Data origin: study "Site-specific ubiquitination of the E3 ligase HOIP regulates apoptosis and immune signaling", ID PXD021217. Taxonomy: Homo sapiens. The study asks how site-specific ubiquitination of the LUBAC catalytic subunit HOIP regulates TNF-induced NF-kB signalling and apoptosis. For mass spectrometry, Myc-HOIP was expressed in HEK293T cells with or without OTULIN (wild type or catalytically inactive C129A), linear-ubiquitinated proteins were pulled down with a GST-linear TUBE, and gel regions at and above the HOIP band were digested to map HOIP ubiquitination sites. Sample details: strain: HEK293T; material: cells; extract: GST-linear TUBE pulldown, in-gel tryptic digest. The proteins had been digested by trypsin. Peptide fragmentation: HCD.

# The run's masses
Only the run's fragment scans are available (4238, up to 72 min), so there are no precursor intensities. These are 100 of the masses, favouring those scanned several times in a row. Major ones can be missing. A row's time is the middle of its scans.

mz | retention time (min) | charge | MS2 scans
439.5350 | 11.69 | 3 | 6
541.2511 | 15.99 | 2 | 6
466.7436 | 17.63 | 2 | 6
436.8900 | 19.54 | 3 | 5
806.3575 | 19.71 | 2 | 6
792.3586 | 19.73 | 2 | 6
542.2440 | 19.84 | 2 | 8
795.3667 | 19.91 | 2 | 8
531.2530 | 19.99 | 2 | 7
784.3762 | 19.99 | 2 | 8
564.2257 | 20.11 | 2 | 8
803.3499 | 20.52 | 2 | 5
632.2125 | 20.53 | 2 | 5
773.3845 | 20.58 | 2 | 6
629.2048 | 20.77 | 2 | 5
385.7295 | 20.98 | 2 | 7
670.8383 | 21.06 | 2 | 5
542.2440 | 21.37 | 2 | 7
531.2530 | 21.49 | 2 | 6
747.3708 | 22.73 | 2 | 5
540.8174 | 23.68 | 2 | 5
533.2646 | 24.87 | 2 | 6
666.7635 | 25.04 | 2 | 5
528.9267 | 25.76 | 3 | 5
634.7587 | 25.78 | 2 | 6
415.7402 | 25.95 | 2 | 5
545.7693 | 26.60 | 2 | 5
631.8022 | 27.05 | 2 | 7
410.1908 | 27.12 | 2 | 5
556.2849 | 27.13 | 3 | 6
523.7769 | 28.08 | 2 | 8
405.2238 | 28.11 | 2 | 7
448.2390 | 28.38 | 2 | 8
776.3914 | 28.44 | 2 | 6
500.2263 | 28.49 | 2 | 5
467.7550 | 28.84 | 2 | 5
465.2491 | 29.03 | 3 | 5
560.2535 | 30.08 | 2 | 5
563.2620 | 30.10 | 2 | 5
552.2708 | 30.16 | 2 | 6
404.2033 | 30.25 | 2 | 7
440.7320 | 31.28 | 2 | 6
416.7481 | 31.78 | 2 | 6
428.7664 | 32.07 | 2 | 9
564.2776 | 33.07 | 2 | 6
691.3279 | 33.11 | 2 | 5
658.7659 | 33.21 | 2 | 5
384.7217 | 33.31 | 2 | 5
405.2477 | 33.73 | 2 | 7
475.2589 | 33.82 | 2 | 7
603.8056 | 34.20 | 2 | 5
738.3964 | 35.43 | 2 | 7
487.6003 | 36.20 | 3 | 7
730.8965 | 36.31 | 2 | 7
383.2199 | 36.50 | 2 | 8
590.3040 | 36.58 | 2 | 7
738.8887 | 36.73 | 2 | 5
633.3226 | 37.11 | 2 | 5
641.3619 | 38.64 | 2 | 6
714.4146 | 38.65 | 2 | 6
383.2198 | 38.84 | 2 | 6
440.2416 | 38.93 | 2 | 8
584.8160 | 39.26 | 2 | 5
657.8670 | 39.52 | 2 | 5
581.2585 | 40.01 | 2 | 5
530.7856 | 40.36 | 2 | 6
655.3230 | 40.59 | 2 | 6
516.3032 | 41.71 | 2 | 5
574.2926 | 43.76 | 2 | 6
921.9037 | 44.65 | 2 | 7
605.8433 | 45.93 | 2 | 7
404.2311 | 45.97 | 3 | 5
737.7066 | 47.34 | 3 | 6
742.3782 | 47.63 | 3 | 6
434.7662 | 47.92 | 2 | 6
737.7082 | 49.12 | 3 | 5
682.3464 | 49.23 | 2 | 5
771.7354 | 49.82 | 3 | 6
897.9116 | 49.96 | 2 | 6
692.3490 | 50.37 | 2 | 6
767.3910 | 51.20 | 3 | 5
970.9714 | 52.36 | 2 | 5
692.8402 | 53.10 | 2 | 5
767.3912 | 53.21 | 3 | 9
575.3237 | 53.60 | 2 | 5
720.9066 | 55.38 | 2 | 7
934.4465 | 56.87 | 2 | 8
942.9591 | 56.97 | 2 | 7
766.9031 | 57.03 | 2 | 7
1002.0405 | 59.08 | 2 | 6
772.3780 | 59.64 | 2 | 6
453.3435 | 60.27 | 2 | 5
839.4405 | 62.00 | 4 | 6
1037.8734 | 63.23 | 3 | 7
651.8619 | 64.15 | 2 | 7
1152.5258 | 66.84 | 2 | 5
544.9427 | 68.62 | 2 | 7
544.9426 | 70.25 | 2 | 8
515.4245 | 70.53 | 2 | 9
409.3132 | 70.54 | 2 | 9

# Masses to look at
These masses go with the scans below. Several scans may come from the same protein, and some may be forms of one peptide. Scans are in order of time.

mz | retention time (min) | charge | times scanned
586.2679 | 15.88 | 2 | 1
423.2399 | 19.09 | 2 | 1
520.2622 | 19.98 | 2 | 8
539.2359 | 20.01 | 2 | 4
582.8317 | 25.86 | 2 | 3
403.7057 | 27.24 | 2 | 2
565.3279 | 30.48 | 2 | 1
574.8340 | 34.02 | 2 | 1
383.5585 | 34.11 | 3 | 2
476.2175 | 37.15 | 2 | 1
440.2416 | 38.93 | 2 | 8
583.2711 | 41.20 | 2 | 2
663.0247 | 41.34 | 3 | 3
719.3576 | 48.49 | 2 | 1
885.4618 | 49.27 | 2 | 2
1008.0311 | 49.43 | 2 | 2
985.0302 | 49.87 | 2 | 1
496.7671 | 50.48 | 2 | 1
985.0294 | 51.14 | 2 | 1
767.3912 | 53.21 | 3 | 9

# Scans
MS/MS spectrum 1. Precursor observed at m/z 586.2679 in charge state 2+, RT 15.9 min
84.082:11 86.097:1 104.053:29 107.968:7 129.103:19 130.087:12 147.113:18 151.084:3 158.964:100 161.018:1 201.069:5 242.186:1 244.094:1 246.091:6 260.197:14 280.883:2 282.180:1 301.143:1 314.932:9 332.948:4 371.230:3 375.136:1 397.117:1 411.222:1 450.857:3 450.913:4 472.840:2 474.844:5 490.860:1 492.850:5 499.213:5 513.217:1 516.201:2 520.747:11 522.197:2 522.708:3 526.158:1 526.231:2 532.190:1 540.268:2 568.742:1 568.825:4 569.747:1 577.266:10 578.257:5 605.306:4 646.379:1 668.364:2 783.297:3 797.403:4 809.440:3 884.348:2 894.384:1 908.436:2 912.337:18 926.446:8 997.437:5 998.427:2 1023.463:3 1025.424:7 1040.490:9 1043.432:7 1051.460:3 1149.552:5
Best hit: MNEEKEELK with a sodium ion in place of a proton (+21.982 Da) (unlocalised) (0.90)
From: TNFAIP3-interacting protein 1 (TNIP1, Q15025)
Assigned peaks:
84.082,imm. K-NH3
86.097,imm. L/I
104.053,imm. M
129.103,y1-H2O
130.087,y1-NH3
147.113,y1
242.186,y2-H2O
246.091,b2
260.197,y2
371.230,y3-H2O
375.136,b3
513.217,b8²⁺
520.747,y8²⁺
526.158,b4
577.266,precursor-H2O²⁺
646.379,y5
783.297,b6
797.403,y6
884.348,a7
908.436,y7-H2O
912.337,b7
926.446,y7
1023.463,y8-NH3
1025.424,b8
1040.490,y8

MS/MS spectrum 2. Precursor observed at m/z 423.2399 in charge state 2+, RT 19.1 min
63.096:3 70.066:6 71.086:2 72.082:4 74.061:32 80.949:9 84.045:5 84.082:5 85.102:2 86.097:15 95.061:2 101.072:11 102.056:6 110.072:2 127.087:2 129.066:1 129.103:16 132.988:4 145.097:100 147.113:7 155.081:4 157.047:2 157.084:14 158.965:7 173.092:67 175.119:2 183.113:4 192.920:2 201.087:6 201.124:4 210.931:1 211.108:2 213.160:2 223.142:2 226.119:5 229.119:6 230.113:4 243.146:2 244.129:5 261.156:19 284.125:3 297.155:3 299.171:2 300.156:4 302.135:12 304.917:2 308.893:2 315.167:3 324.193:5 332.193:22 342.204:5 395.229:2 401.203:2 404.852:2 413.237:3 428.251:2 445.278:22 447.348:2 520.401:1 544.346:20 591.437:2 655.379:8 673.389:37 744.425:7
Best hit: TAEVLANK (0.99)
From: Cytoplasmic dynein 1 heavy chain 1 (DYNC1H1, Q14204)
Assigned peaks:
72.082,imm. V
74.061,a1
84.045,imm. E-H2O
84.082,imm. K-NH3
86.097,imm. L/I
102.056,imm. E
129.103,y1-H2O
145.097,a2
147.113,y1
155.081,b2-H2O
173.092,b2
201.087,internal-AE
201.124,internal-EV-CO
211.108,internal-EV-H2O
213.160,internal-VL
223.142,y4²⁺
229.119,internal-EV
243.146,y2-H2O
244.129,y2-NH3
261.156,y2
284.125,b3-H2O
299.171,internal-LAN
300.156,internal-AEV
302.135,b3
315.167,y3-NH3
324.193,internal-EVL-H2O
332.193,y3
342.204,internal-EVL
401.203,b4
413.237,internal-AEVL
428.251,y4-NH3
445.278,y4
544.346,y5
655.379,y6-H2O
673.389,y6
744.425,y7

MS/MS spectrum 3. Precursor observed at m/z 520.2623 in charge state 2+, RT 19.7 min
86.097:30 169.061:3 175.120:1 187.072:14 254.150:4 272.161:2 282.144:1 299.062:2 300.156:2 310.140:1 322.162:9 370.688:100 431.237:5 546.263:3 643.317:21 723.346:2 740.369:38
Best hit: EGIPPDQQR (0.99)
From: Polyubiquitin-C (UBC, P0CG48) (or a close relative)
Assigned peaks:
86.097,imm. L/I
169.061,b2-H2O
175.120,y1
187.072,b2
272.161,a3
282.144,b3-H2O
300.156,b3
310.140,internal-PPD
322.162,y5²⁺
370.688,y6²⁺
431.237,y3
546.263,y4
643.317,y5
723.346,y6-NH3
740.369,y6

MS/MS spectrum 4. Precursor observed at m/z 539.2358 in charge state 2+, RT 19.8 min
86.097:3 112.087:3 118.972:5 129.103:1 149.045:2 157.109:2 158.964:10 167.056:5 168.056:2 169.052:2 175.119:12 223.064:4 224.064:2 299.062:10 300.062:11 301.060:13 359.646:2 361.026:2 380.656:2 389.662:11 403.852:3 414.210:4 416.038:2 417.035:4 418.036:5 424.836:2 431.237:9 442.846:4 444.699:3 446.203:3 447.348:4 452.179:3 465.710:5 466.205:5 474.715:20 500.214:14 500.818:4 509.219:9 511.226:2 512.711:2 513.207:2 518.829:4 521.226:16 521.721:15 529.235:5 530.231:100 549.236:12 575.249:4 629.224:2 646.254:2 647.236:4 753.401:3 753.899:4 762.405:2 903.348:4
Best hit: unassigned

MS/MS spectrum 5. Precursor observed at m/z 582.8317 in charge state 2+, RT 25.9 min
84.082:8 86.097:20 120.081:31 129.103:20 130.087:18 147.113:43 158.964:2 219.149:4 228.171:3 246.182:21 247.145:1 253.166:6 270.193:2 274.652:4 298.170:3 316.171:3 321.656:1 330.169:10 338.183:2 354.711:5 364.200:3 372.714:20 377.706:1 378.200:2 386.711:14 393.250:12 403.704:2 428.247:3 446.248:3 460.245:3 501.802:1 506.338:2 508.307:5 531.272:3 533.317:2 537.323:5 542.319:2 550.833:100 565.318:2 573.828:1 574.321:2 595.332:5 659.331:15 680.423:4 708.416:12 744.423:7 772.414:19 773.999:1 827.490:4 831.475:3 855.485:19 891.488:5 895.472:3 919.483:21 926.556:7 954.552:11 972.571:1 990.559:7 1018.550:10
Best hit: LRGGM[Oxidation]QIFVK (0.99)
From: Polyubiquitin-C (UBC, P0CG48) (or a close relative)
Assigned peaks:
84.082,imm. K-NH3
86.097,imm. L/I
120.081,imm. F
129.103,y1-H2O
130.087,y1-NH3
147.113,y1
219.149,internal-FV-CO
228.171,y2-H2O
246.182,y2
247.145,internal-FV
253.166,b2-NH3
270.193,b2
321.656,b6-NH3²⁺
330.169,b6²⁺
377.706,b7-H2O²⁺
378.200,b7-NH3²⁺
386.711,b7²⁺
393.250,y3
460.245,b8²⁺
506.338,y4
531.272,b5
550.833,precursor-CH4SO²⁺
573.828,precursor-H2O²⁺
574.321,precursor-NH3²⁺
595.332,b6-CH4SO
659.331,b6
708.416,b7-CH4SO
744.423,a7
772.414,b7
831.475,y8-CH4SO
855.485,b8-CH4SO
891.488,a8
895.472,y8
919.483,b8
954.552,b9-CH4SO
990.559,a9
1018.550,b9

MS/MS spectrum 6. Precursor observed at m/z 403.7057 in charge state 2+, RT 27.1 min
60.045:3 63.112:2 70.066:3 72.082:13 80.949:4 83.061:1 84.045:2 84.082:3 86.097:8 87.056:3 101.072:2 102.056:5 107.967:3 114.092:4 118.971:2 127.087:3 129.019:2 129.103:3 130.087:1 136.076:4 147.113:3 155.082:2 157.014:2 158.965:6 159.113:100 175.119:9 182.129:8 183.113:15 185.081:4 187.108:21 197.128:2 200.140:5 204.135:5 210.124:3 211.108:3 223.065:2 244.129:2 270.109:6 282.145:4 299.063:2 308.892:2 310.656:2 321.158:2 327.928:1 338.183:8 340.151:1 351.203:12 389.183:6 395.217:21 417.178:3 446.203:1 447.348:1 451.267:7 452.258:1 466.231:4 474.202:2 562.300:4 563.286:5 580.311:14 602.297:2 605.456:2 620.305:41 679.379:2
Best hit: SVGPDFGK (0.99)
From: DNA-dependent protein kinase catalytic subunit (PRKDC, P78527)
Assigned peaks:
60.045,a1
70.066,imm. P
72.082,imm. V
84.082,imm. K-NH3
127.087,internal-GP-CO
129.103,y1-H2O
130.087,y1-NH3
147.113,y1
155.082,internal-GP
159.113,a2
187.108,b2
204.135,y2
244.129,b3
270.109,internal-GPD
282.145,y5²⁺
310.656,y6²⁺
351.203,y3
417.178,internal-GPDF
466.231,y4
563.286,y5
602.297,y6-H2O
620.305,y6

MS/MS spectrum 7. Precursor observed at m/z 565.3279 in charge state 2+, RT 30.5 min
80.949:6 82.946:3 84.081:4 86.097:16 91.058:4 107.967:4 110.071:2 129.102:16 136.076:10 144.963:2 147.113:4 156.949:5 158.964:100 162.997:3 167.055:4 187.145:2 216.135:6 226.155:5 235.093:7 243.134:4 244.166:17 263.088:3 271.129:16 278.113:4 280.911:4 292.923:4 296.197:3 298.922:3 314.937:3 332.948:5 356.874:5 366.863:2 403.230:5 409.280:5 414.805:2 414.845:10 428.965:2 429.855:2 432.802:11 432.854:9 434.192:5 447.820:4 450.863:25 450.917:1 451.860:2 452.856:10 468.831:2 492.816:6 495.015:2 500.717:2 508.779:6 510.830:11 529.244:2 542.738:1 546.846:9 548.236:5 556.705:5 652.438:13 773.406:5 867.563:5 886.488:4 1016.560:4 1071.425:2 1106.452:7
Best hit: IC[+45.9877]SKPVVLPK (0.90)
From: DNA-dependent protein kinase catalytic subunit (PRKDC, P78527)
Assigned peaks:
84.081,imm. K-NH3
86.097,imm. L/I
129.102,y1-H2O
147.113,y1
226.155,y2-H2O
235.093,a2
244.166,y2
263.088,b2
508.779,y9²⁺
652.438,y6
773.406,b7
867.563,y8
886.488,b8
1016.560,y9

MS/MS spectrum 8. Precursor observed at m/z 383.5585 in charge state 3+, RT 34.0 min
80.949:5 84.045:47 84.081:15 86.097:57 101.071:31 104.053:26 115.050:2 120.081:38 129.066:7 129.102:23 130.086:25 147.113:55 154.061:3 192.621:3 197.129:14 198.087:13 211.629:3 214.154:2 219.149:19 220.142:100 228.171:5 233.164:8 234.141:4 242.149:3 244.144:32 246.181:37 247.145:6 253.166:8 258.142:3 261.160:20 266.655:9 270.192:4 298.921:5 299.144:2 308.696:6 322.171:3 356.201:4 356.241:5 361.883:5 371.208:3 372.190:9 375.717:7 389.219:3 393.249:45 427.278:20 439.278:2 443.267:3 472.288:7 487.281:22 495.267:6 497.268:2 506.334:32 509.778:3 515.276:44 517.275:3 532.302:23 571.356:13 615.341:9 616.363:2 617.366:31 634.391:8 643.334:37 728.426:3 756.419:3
Against scan 5, the neutral mass is about 16.00 Da lighter. Recurring here: that scan's b2, y1, y2, y3 and y4. Moved by the same mass, divided by the ion's charge: that scan's b5 to 515.276, b6 to 643.334, b6²⁺ to 322.171, b7 to 756.419.
Best hit: LRGGMQIFVK (0.99)
From: Polyubiquitin-C (UBC, P0CG48) (or a close relative)
Assigned peaks:
84.045,imm. Q-NH3
84.081,imm. K-NH3
86.097,imm. L/I
101.071,imm. Q
104.053,imm. M
115.050,internal-GG
120.081,imm. F
129.102,y1-H2O
130.086,y1-NH3
147.113,y1
192.621,b4²⁺
197.129,y3²⁺
214.154,internal-QI-CO
219.149,internal-FV-CO
228.171,y2-H2O
233.164,internal-IF-CO
242.149,internal-QI
246.181,y2
247.145,internal-FV
253.166,b2-NH3
258.142,b5²⁺
261.160,internal-IF
270.192,b2
322.171,b6²⁺
389.219,internal-QIF
393.249,y3
487.281,a5
497.268,b5-H2O
506.334,y4
509.778,y9-NH3²⁺
515.276,b5
615.341,a6
617.366,y5-NH3
634.391,y5
643.334,b6
728.426,a7
756.419,b7

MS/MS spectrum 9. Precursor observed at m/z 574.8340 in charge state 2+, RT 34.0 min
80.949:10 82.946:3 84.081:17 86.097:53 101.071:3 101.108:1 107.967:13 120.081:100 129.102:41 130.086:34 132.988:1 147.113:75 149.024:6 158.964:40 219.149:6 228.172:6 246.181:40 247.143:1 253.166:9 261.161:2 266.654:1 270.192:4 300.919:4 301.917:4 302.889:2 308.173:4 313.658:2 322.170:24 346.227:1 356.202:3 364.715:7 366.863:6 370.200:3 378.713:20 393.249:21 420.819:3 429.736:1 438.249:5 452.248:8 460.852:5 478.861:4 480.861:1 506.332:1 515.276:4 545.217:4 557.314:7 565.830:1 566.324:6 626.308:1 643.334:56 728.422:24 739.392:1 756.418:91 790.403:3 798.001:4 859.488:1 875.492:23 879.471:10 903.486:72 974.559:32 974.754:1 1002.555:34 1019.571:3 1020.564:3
Same neutral mass as scan 8, at another charge and at about the same time. Recurring here: scan 8's b5, b6, b6²⁺, b7, y1, y2, y3 and y4.
Best hit: LRGGMQIFVK (0.99)
From: Polyubiquitin-C (UBC, P0CG48) (or a close relative)
Assigned peaks:
84.081,imm. K-NH3
86.097,imm. L/I
101.071,imm. Q
101.108,imm. K
120.081,imm. F
129.102,y1-H2O
130.086,y1-NH3
147.113,y1
219.149,internal-FV-CO
228.172,y2-H2O
246.181,y2
247.143,internal-FV
253.166,b2-NH3
261.161,internal-IF
270.192,b2
313.658,b6-NH3²⁺
322.170,b6²⁺
370.200,b7-NH3²⁺
378.713,b7²⁺
393.249,y3
452.248,b8²⁺
506.332,y4
515.276,b5
565.830,precursor-H2O²⁺
566.324,precursor-NH3²⁺
626.308,b6-NH3
643.334,b6
728.422,a7
739.392,b7-NH3
756.418,b7
875.492,a8
879.471,y8
903.486,b8
974.559,a9
1002.555,b9

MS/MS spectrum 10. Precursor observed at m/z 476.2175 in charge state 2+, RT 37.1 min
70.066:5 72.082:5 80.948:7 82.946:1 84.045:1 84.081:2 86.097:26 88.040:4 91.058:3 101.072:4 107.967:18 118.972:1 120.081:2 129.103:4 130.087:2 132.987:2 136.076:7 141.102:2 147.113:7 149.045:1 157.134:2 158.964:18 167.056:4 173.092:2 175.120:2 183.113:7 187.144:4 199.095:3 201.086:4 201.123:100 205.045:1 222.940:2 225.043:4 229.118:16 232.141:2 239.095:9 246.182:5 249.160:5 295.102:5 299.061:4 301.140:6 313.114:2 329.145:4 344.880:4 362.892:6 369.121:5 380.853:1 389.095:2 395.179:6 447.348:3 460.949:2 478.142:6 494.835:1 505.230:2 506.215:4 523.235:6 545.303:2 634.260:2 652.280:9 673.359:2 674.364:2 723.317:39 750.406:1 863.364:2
Best hit: DLAEQC[+45.9877]VK (0.90)
From: E3 ubiquitin-protein ligase HECTD1 (HECTD1, Q9ULT8)
Assigned peaks:
72.082,imm. V
84.045,imm. E-H2O
84.081,imm. K-NH3
86.097,imm. L/I
88.040,a1
101.072,imm. Q
129.103,y1-H2O
130.087,y1-NH3
147.113,y1
173.092,internal-AE-CO
201.086,internal-AE
201.123,a2
229.118,b2
246.182,y2
329.145,internal-AEQ
395.179,y3
478.142,internal-AEQC[+45.9877]
505.230,y4-H2O
506.215,y4-NH3
523.235,y4
652.280,y5
723.317,y6

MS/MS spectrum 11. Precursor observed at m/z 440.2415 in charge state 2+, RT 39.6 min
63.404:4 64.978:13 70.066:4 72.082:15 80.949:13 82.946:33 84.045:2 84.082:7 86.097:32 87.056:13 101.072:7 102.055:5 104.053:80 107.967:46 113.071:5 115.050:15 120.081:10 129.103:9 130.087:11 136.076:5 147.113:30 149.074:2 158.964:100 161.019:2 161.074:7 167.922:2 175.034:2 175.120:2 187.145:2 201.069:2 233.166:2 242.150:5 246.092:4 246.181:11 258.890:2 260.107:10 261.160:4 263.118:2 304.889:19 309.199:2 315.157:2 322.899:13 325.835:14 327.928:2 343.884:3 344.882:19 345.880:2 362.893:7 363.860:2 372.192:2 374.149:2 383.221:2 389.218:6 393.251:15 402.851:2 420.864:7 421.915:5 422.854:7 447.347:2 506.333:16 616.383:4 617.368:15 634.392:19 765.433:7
Compared with scan 9, this peptide measures about 269.18 Da lighter. Shared peaks include that scan's y1, y2, y3 and y4. Shifted by that mass: scan 9's b5 to 246.092 (b3 here), b6 to 374.149 (b4 here).
Best hit: GGMQIFVK (0.99)
From: Polyubiquitin-C (UBC, P0CG48) (or a close relative)
Assigned peaks:
72.082,imm. V
84.045,imm. Q-NH3
84.082,imm. K-NH3
86.097,imm. L/I
87.056,a2
101.072,imm. Q
104.053,imm. M
115.050,b2
120.081,imm. F
129.103,y1-H2O
130.087,y1-NH3
147.113,y1
233.166,internal-IF-CO
242.150,internal-QI
246.092,b3
246.181,y2
260.107,internal-MQ
261.160,internal-IF
374.149,b4
383.221,y6²⁺
389.218,internal-QIF
393.251,y3
506.333,y4
617.368,y5-NH3
634.392,y5
765.433,y6

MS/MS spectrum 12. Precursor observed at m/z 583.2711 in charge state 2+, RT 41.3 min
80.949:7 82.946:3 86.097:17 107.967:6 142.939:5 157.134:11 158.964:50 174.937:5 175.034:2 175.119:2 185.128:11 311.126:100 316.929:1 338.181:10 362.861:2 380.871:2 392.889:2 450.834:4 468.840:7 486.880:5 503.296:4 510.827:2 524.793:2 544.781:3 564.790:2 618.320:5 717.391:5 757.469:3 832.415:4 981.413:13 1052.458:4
Best hit: LAC[+45.9877]DVDQVTR (0.90)
From: DNA-dependent protein kinase catalytic subunit (PRKDC, P78527)
Assigned peaks:
86.097,imm. L/I
157.134,a2
175.119,y1
185.128,b2
503.296,y4
618.320,y5
717.391,y6
832.415,y7
981.413,y8
1052.458,y9

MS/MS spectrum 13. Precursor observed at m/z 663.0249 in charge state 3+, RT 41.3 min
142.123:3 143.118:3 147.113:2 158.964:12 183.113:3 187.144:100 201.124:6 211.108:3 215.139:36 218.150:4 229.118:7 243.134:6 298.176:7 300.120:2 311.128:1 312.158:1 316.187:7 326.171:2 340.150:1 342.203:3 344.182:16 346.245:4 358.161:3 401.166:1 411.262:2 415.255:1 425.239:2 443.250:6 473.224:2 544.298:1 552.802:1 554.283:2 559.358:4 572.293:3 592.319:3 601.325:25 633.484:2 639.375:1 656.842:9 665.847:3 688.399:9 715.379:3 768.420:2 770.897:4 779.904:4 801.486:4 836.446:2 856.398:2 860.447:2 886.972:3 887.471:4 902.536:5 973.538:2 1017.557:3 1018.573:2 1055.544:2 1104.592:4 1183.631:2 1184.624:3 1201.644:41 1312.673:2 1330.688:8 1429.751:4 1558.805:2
Best hit: TITLEVEPSDTIENVKAK (0.99)
From: Polyubiquitin-C (UBC, P0CG48) (or a close relative)
Assigned peaks:
147.113,y1
187.144,a2
201.124,y2-NH3
211.108,internal-EV-H2O
215.139,b2
218.150,y2
229.118,internal-EV
243.134,internal-LE
298.176,b3-H2O
300.120,internal-PSD
316.187,b3
326.171,internal-VEP
340.150,internal-EVE-H2O
342.203,internal-LEV
344.182,internal-TLE
346.245,y3
358.161,internal-EVE
401.166,internal-PSDT
411.262,b4-H2O
443.250,internal-TLEV
552.802,y10²⁺
559.358,y5
592.319,y11-H2O²⁺
601.325,y11²⁺
639.375,b6-H2O
656.842,y12-H2O²⁺
665.847,y12²⁺
688.399,y6
715.379,y13²⁺
768.420,b7-H2O
770.897,y14-H2O²⁺
779.904,y14²⁺
801.486,y7
836.446,y15²⁺
886.972,y16²⁺
887.471,y16²⁺ 13C
902.536,y8
1017.557,y9
1104.592,y10
1183.631,y11-H2O
1184.624,y11-NH3
1201.644,y11
1312.673,y12-H2O
1330.688,y12
1429.751,y13
1558.805,y14

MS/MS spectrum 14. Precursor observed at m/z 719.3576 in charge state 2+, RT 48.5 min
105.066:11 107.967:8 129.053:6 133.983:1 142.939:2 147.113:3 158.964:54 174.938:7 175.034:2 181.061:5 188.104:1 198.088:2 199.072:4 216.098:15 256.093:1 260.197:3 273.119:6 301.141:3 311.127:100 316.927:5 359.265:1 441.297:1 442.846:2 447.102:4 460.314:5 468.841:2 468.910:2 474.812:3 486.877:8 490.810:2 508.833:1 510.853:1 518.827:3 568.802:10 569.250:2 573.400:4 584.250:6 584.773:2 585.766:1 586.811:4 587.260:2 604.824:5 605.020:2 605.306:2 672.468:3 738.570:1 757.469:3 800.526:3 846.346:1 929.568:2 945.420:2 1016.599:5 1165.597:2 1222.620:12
Best hit: SQGC[+45.9877]SEQVLTVLK (0.90)
From: DNA-dependent protein kinase catalytic subunit (PRKDC, P78527)
Assigned peaks:
147.113,y1
188.104,a2
198.088,b2-H2O
199.072,b2-NH3
216.098,b2
256.093,b3-NH3
260.197,y2
273.119,b3
359.265,y3
460.314,y4
573.400,y5
672.468,y6
800.526,y7
929.568,y8
1016.599,y9
1165.597,y10
1222.620,y11

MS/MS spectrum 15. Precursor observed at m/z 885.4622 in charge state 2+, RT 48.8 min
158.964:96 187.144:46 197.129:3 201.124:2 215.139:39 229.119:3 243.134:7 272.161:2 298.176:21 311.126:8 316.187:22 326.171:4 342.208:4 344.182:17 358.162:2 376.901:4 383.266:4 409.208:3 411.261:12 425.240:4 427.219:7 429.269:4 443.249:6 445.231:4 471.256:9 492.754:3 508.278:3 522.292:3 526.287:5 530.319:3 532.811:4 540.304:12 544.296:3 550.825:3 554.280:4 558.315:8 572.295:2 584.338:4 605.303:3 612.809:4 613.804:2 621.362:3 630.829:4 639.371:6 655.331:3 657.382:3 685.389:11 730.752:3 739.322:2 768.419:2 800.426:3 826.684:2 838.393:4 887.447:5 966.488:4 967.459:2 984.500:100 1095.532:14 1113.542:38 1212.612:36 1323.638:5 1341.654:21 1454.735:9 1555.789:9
Against scan 13, this peptide measures about 217.14 Da lighter. Shared peaks include scan 13's b2 and b3. Moved by the same mass: that scan's y6 to 471.256 (y4 here), y7 to 584.338 (y5 here), y8 to 685.389 (y6 here), y10 to 887.447 (y8 here), y11 to 984.500 (y9 here).
Best hit: TITLEVEPSDTIE[Dehydrated]NVK (0.75); else other (0.25)
From: Polyubiquitin-C (UBC, P0CG48) (or a close relative), if the peptide is right
Assigned peaks:
187.144,a2
197.129,b2-H2O
201.124,internal-EV-CO
215.139,b2
229.119,internal-EV
243.134,internal-LE
298.176,b3-H2O
316.187,b3
326.171,internal-VEP
344.182,internal-TLE
358.162,internal-EVE
411.261,b4-H2O
429.269,b4
443.249,internal-TLEV
471.256,y4
492.754,y9²⁺
530.319,a5
540.304,b5-H2O
558.315,b5
584.338,y5
639.371,b6-H2O
657.382,b6
685.389,y6
768.419,b7-H2O
887.447,y8
966.488,y9-H2O
984.500,y9
1095.532,y10-H2O
1113.542,y10
1212.612,y11
1323.638,y12-H2O
1341.654,y12
1454.735,y13
1555.789,y14

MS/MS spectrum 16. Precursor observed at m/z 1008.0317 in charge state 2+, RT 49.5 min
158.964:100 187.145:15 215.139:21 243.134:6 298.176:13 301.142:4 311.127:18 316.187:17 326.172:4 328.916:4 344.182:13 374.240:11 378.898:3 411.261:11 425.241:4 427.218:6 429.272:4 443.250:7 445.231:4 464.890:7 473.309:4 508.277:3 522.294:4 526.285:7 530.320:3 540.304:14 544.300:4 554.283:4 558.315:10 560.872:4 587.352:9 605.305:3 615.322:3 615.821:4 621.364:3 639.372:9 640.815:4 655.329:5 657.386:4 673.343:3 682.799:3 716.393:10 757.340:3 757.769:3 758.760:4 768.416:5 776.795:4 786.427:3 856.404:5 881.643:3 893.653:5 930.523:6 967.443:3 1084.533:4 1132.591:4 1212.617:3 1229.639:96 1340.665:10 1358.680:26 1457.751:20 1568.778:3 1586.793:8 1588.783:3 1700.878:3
Compared with scan 13, this peptide measures about 28.00 Da heavier. The peaks in common include that scan's b2 and b3. Shifted by that mass: that scan's y3 to 374.240, y5 to 587.352, y6 to 716.393, y8 to 930.523, y10 to 1132.591.
Best hit: TITLEVEPSDTIENVK[Formyl]AK (0.90)
From: Polyubiquitin-C (UBC, P0CG48) (or a close relative)
Assigned peaks:
187.145,a2
215.139,b2
243.134,internal-LE
298.176,b3-H2O
316.187,b3
326.172,internal-VEP
344.182,internal-TLE
374.240,y3
411.261,b4-H2O
429.272,b4
443.250,internal-TLEV
473.309,y4
530.320,a5
540.304,b5-H2O
558.315,b5
587.352,y5
615.322,y11²⁺
615.821,y11²⁺ 13C
639.372,b6-H2O
657.386,b6
716.393,y6
768.416,b7-H2O
786.427,b7
930.523,y8
1132.591,y10
1212.617,y11-NH3
1229.639,y11
1340.665,y12-H2O
1358.680,y12
1457.751,y13
1568.778,y14-H2O
1586.793,y14

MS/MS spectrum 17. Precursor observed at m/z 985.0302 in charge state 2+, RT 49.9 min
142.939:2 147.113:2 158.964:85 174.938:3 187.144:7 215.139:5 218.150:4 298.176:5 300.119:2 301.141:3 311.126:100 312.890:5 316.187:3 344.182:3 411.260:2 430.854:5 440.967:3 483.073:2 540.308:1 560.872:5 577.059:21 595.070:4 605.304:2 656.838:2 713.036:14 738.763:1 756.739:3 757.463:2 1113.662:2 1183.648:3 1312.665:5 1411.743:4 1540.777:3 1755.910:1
Best hit: TITLEVEPS[Dehydrated]DTIENVKAK (0.15); else TITLEVEPSDTIE[Dehydrated]NVKAK (0.10); else TITLEVE[Dehydrated]PSDTIENVKAK (0.05); else other (0.70)
From: Polyubiquitin-C (UBC, P0CG48) (or a close relative), if the peptide is right
Assigned peaks (top candidate):
147.113,y1
187.144,a2
215.139,b2
218.150,y2
298.176,b3-H2O
316.187,b3
411.260,b4-H2O
540.308,b5-H2O
656.838,y12²⁺
1312.665,y12
1411.743,y13
1540.777,y14

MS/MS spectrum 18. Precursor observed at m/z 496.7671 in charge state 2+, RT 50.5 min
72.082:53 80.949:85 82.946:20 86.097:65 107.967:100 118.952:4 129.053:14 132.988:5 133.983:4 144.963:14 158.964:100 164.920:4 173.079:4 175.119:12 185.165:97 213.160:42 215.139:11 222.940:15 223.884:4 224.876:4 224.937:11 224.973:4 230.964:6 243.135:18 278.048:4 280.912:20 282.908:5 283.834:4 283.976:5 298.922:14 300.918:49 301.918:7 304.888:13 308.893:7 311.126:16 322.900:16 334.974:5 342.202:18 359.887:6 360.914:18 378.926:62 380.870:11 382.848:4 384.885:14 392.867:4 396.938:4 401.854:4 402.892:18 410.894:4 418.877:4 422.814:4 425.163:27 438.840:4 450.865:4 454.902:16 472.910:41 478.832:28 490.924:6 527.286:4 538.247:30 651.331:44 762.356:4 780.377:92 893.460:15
Best hit: VLELIC[+45.9877]TR (0.90)
From: E3 ubiquitin-protein ligase HECTD1 (HECTD1, Q9ULT8)
Assigned peaks:
72.082,imm. V
86.097,imm. L/I
175.119,y1
185.165,a2
213.160,b2
342.202,b3
425.163,y3
538.247,y4
651.331,y5
762.356,y6-H2O
780.377,y6
893.460,y7

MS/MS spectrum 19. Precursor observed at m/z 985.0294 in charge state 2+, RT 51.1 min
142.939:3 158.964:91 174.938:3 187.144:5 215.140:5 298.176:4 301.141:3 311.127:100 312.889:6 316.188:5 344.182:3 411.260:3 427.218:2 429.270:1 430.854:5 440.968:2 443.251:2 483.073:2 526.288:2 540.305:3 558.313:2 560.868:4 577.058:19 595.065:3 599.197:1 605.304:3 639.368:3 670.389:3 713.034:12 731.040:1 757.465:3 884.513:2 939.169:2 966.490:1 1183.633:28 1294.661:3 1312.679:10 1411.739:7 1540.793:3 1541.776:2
Best hit: no confident match

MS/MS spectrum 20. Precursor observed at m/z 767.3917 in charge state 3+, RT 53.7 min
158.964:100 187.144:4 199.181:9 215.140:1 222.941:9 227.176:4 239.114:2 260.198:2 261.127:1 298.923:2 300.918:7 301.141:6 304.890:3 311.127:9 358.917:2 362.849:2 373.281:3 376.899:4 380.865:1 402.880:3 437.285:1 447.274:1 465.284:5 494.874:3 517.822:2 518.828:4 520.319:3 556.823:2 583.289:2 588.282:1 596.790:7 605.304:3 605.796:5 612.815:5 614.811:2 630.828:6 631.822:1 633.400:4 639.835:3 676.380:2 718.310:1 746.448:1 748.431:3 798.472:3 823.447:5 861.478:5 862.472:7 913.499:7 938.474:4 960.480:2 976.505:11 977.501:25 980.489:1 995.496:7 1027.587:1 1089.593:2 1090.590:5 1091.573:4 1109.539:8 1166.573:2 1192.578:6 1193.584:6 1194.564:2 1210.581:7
Best hit: none found

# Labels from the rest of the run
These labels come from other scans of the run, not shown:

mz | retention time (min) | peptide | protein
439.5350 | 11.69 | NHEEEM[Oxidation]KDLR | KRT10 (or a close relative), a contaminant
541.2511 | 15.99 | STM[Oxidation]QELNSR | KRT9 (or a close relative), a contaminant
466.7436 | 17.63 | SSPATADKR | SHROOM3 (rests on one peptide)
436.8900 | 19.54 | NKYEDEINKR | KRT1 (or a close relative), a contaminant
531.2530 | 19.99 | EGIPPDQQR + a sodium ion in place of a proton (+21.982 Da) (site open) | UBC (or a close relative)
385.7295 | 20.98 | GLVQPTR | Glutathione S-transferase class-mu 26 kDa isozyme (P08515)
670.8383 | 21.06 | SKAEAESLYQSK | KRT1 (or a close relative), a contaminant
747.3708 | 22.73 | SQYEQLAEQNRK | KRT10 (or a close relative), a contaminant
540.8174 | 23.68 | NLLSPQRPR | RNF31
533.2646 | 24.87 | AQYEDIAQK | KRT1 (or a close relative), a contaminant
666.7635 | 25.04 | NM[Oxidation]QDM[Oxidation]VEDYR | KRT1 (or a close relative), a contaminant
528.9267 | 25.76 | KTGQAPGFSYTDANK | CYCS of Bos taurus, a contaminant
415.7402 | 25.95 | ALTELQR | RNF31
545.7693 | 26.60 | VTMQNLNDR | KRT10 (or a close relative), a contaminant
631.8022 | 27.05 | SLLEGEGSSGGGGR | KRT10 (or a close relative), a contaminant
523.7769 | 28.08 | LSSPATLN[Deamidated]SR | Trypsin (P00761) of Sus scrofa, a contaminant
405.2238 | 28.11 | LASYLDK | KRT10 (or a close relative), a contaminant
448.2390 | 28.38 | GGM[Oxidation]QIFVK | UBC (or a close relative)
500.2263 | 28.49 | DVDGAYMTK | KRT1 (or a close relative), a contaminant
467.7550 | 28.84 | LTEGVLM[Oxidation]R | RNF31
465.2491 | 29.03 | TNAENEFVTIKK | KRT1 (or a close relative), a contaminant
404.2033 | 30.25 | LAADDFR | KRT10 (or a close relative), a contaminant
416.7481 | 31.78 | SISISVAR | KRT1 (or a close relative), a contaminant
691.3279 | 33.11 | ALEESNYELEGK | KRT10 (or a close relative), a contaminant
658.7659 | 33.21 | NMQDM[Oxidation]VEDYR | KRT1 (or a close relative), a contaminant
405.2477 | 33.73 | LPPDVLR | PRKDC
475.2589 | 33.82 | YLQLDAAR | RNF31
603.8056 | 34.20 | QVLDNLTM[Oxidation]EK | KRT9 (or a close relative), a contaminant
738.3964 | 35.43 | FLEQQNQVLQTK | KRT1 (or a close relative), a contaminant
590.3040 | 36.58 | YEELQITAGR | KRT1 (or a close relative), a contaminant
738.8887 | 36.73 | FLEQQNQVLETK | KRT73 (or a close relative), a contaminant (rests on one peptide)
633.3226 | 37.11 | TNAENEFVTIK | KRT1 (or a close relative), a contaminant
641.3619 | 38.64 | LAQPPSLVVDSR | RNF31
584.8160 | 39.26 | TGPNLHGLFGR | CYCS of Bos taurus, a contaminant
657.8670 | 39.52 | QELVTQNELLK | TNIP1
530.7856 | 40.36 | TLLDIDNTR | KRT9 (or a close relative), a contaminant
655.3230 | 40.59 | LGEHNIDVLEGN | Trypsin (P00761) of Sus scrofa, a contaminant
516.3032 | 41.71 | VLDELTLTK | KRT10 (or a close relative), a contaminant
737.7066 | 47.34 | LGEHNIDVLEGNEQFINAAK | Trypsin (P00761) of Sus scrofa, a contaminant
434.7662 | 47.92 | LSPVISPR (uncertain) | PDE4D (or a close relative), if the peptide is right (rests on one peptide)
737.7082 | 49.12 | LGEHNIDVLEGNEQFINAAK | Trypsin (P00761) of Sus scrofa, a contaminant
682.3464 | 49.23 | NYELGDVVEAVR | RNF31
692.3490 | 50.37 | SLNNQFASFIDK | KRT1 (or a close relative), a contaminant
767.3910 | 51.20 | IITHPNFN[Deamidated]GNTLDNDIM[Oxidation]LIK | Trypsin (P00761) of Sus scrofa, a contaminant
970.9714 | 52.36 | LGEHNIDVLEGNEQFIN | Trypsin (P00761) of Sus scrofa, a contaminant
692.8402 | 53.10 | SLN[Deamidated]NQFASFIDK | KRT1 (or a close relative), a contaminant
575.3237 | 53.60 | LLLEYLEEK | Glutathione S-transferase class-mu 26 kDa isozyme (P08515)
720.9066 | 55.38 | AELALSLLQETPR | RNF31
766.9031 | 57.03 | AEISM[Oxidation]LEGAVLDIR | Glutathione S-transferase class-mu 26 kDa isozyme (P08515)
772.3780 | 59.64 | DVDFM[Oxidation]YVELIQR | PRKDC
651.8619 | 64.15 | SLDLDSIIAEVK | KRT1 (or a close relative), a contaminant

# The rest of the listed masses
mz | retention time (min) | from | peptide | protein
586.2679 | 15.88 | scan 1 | MNEEKEELK plus a sodium ion in place of a proton (+21.982 Da), site not determined | TNIP1
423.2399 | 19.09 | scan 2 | TAEVLANK | DYNC1H1
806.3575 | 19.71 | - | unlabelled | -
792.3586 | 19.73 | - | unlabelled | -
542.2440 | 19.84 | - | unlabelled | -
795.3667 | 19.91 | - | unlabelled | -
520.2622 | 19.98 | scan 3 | EGIPPDQQR | UBC (or a close relative)
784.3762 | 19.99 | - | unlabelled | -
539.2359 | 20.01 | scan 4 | unlabelled | -
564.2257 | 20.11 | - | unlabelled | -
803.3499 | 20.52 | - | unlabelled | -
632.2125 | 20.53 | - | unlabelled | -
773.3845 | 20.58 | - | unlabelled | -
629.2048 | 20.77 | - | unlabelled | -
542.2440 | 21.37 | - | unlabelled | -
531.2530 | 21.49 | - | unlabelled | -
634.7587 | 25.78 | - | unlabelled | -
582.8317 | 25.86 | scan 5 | LRGGM[Oxidation]QIFVK | UBC (or a close relative)
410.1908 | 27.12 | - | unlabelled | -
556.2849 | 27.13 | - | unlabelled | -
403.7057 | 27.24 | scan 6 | SVGPDFGK | PRKDC
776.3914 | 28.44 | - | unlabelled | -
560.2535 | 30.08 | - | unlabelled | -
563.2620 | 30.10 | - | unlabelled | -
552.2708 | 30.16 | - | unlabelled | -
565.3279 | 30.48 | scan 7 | IC[+45.9877]SKPVVLPK | PRKDC
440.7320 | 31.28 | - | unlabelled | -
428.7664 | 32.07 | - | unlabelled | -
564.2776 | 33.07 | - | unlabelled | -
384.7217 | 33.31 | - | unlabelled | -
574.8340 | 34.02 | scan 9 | LRGGMQIFVK | UBC (or a close relative)
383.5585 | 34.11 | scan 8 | LRGGMQIFVK | UBC (or a close relative)
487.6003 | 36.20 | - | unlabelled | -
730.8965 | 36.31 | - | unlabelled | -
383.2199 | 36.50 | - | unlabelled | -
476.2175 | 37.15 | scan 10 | DLAEQC[+45.9877]VK | HECTD1
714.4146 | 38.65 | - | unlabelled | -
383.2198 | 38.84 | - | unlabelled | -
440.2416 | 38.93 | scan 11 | GGMQIFVK | UBC (or a close relative)
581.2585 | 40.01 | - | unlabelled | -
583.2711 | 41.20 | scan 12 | LAC[+45.9877]DVDQVTR | PRKDC
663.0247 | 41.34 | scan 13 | TITLEVEPSDTIENVKAK | UBC (or a close relative)
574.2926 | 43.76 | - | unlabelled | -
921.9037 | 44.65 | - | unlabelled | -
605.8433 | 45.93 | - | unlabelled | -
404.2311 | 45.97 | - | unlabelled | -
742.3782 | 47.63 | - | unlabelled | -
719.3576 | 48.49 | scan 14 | SQGC[+45.9877]SEQVLTVLK | PRKDC
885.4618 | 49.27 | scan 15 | TITLEVEPSDTIE[Dehydrated]NVK (uncertain) | UBC (or a close relative), if the peptide is right
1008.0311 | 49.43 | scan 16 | TITLEVEPSDTIENVK[Formyl]AK | UBC (or a close relative)
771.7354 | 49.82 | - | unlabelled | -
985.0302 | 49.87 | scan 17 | TITLEVEPS[Dehydrated]DTIENVKAK (only a guess) | UBC (or a close relative), if the peptide is right
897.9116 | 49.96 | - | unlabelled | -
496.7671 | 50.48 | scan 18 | VLELIC[+45.9877]TR | HECTD1
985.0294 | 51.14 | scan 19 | unlabelled | -
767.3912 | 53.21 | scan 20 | unlabelled | -
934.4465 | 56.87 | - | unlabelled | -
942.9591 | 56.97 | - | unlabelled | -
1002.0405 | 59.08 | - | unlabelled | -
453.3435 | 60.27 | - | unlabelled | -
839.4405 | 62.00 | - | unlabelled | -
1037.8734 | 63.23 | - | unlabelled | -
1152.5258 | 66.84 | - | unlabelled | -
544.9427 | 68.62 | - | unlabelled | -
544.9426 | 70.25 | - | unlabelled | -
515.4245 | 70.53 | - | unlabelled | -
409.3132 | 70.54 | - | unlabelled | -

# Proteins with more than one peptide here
- Scans 3, 5, 8, 9, 11, 13 and 16: 4 peptides of Polyubiquitin-C (UBC, P0CG48). These scans cover residues 12-29, 34-42 and 73-82 of its 685 residues. Each could also come from a close relative. Scans 15 and 17 may belong here too.
- Scans 6, 7, 12 and 14: 4 peptides of DNA-dependent protein kinase catalytic subunit (PRKDC, P78527). These scans cover residues 490-499, 972-981, 2695-2702 and 3290-3302 of its 4128 residues.
- Scans 10 and 18: 2 peptides of E3 ubiquitin-protein ligase HECTD1 (HECTD1, Q9ULT8). These scans cover residues 118-133 of its 2610 residues.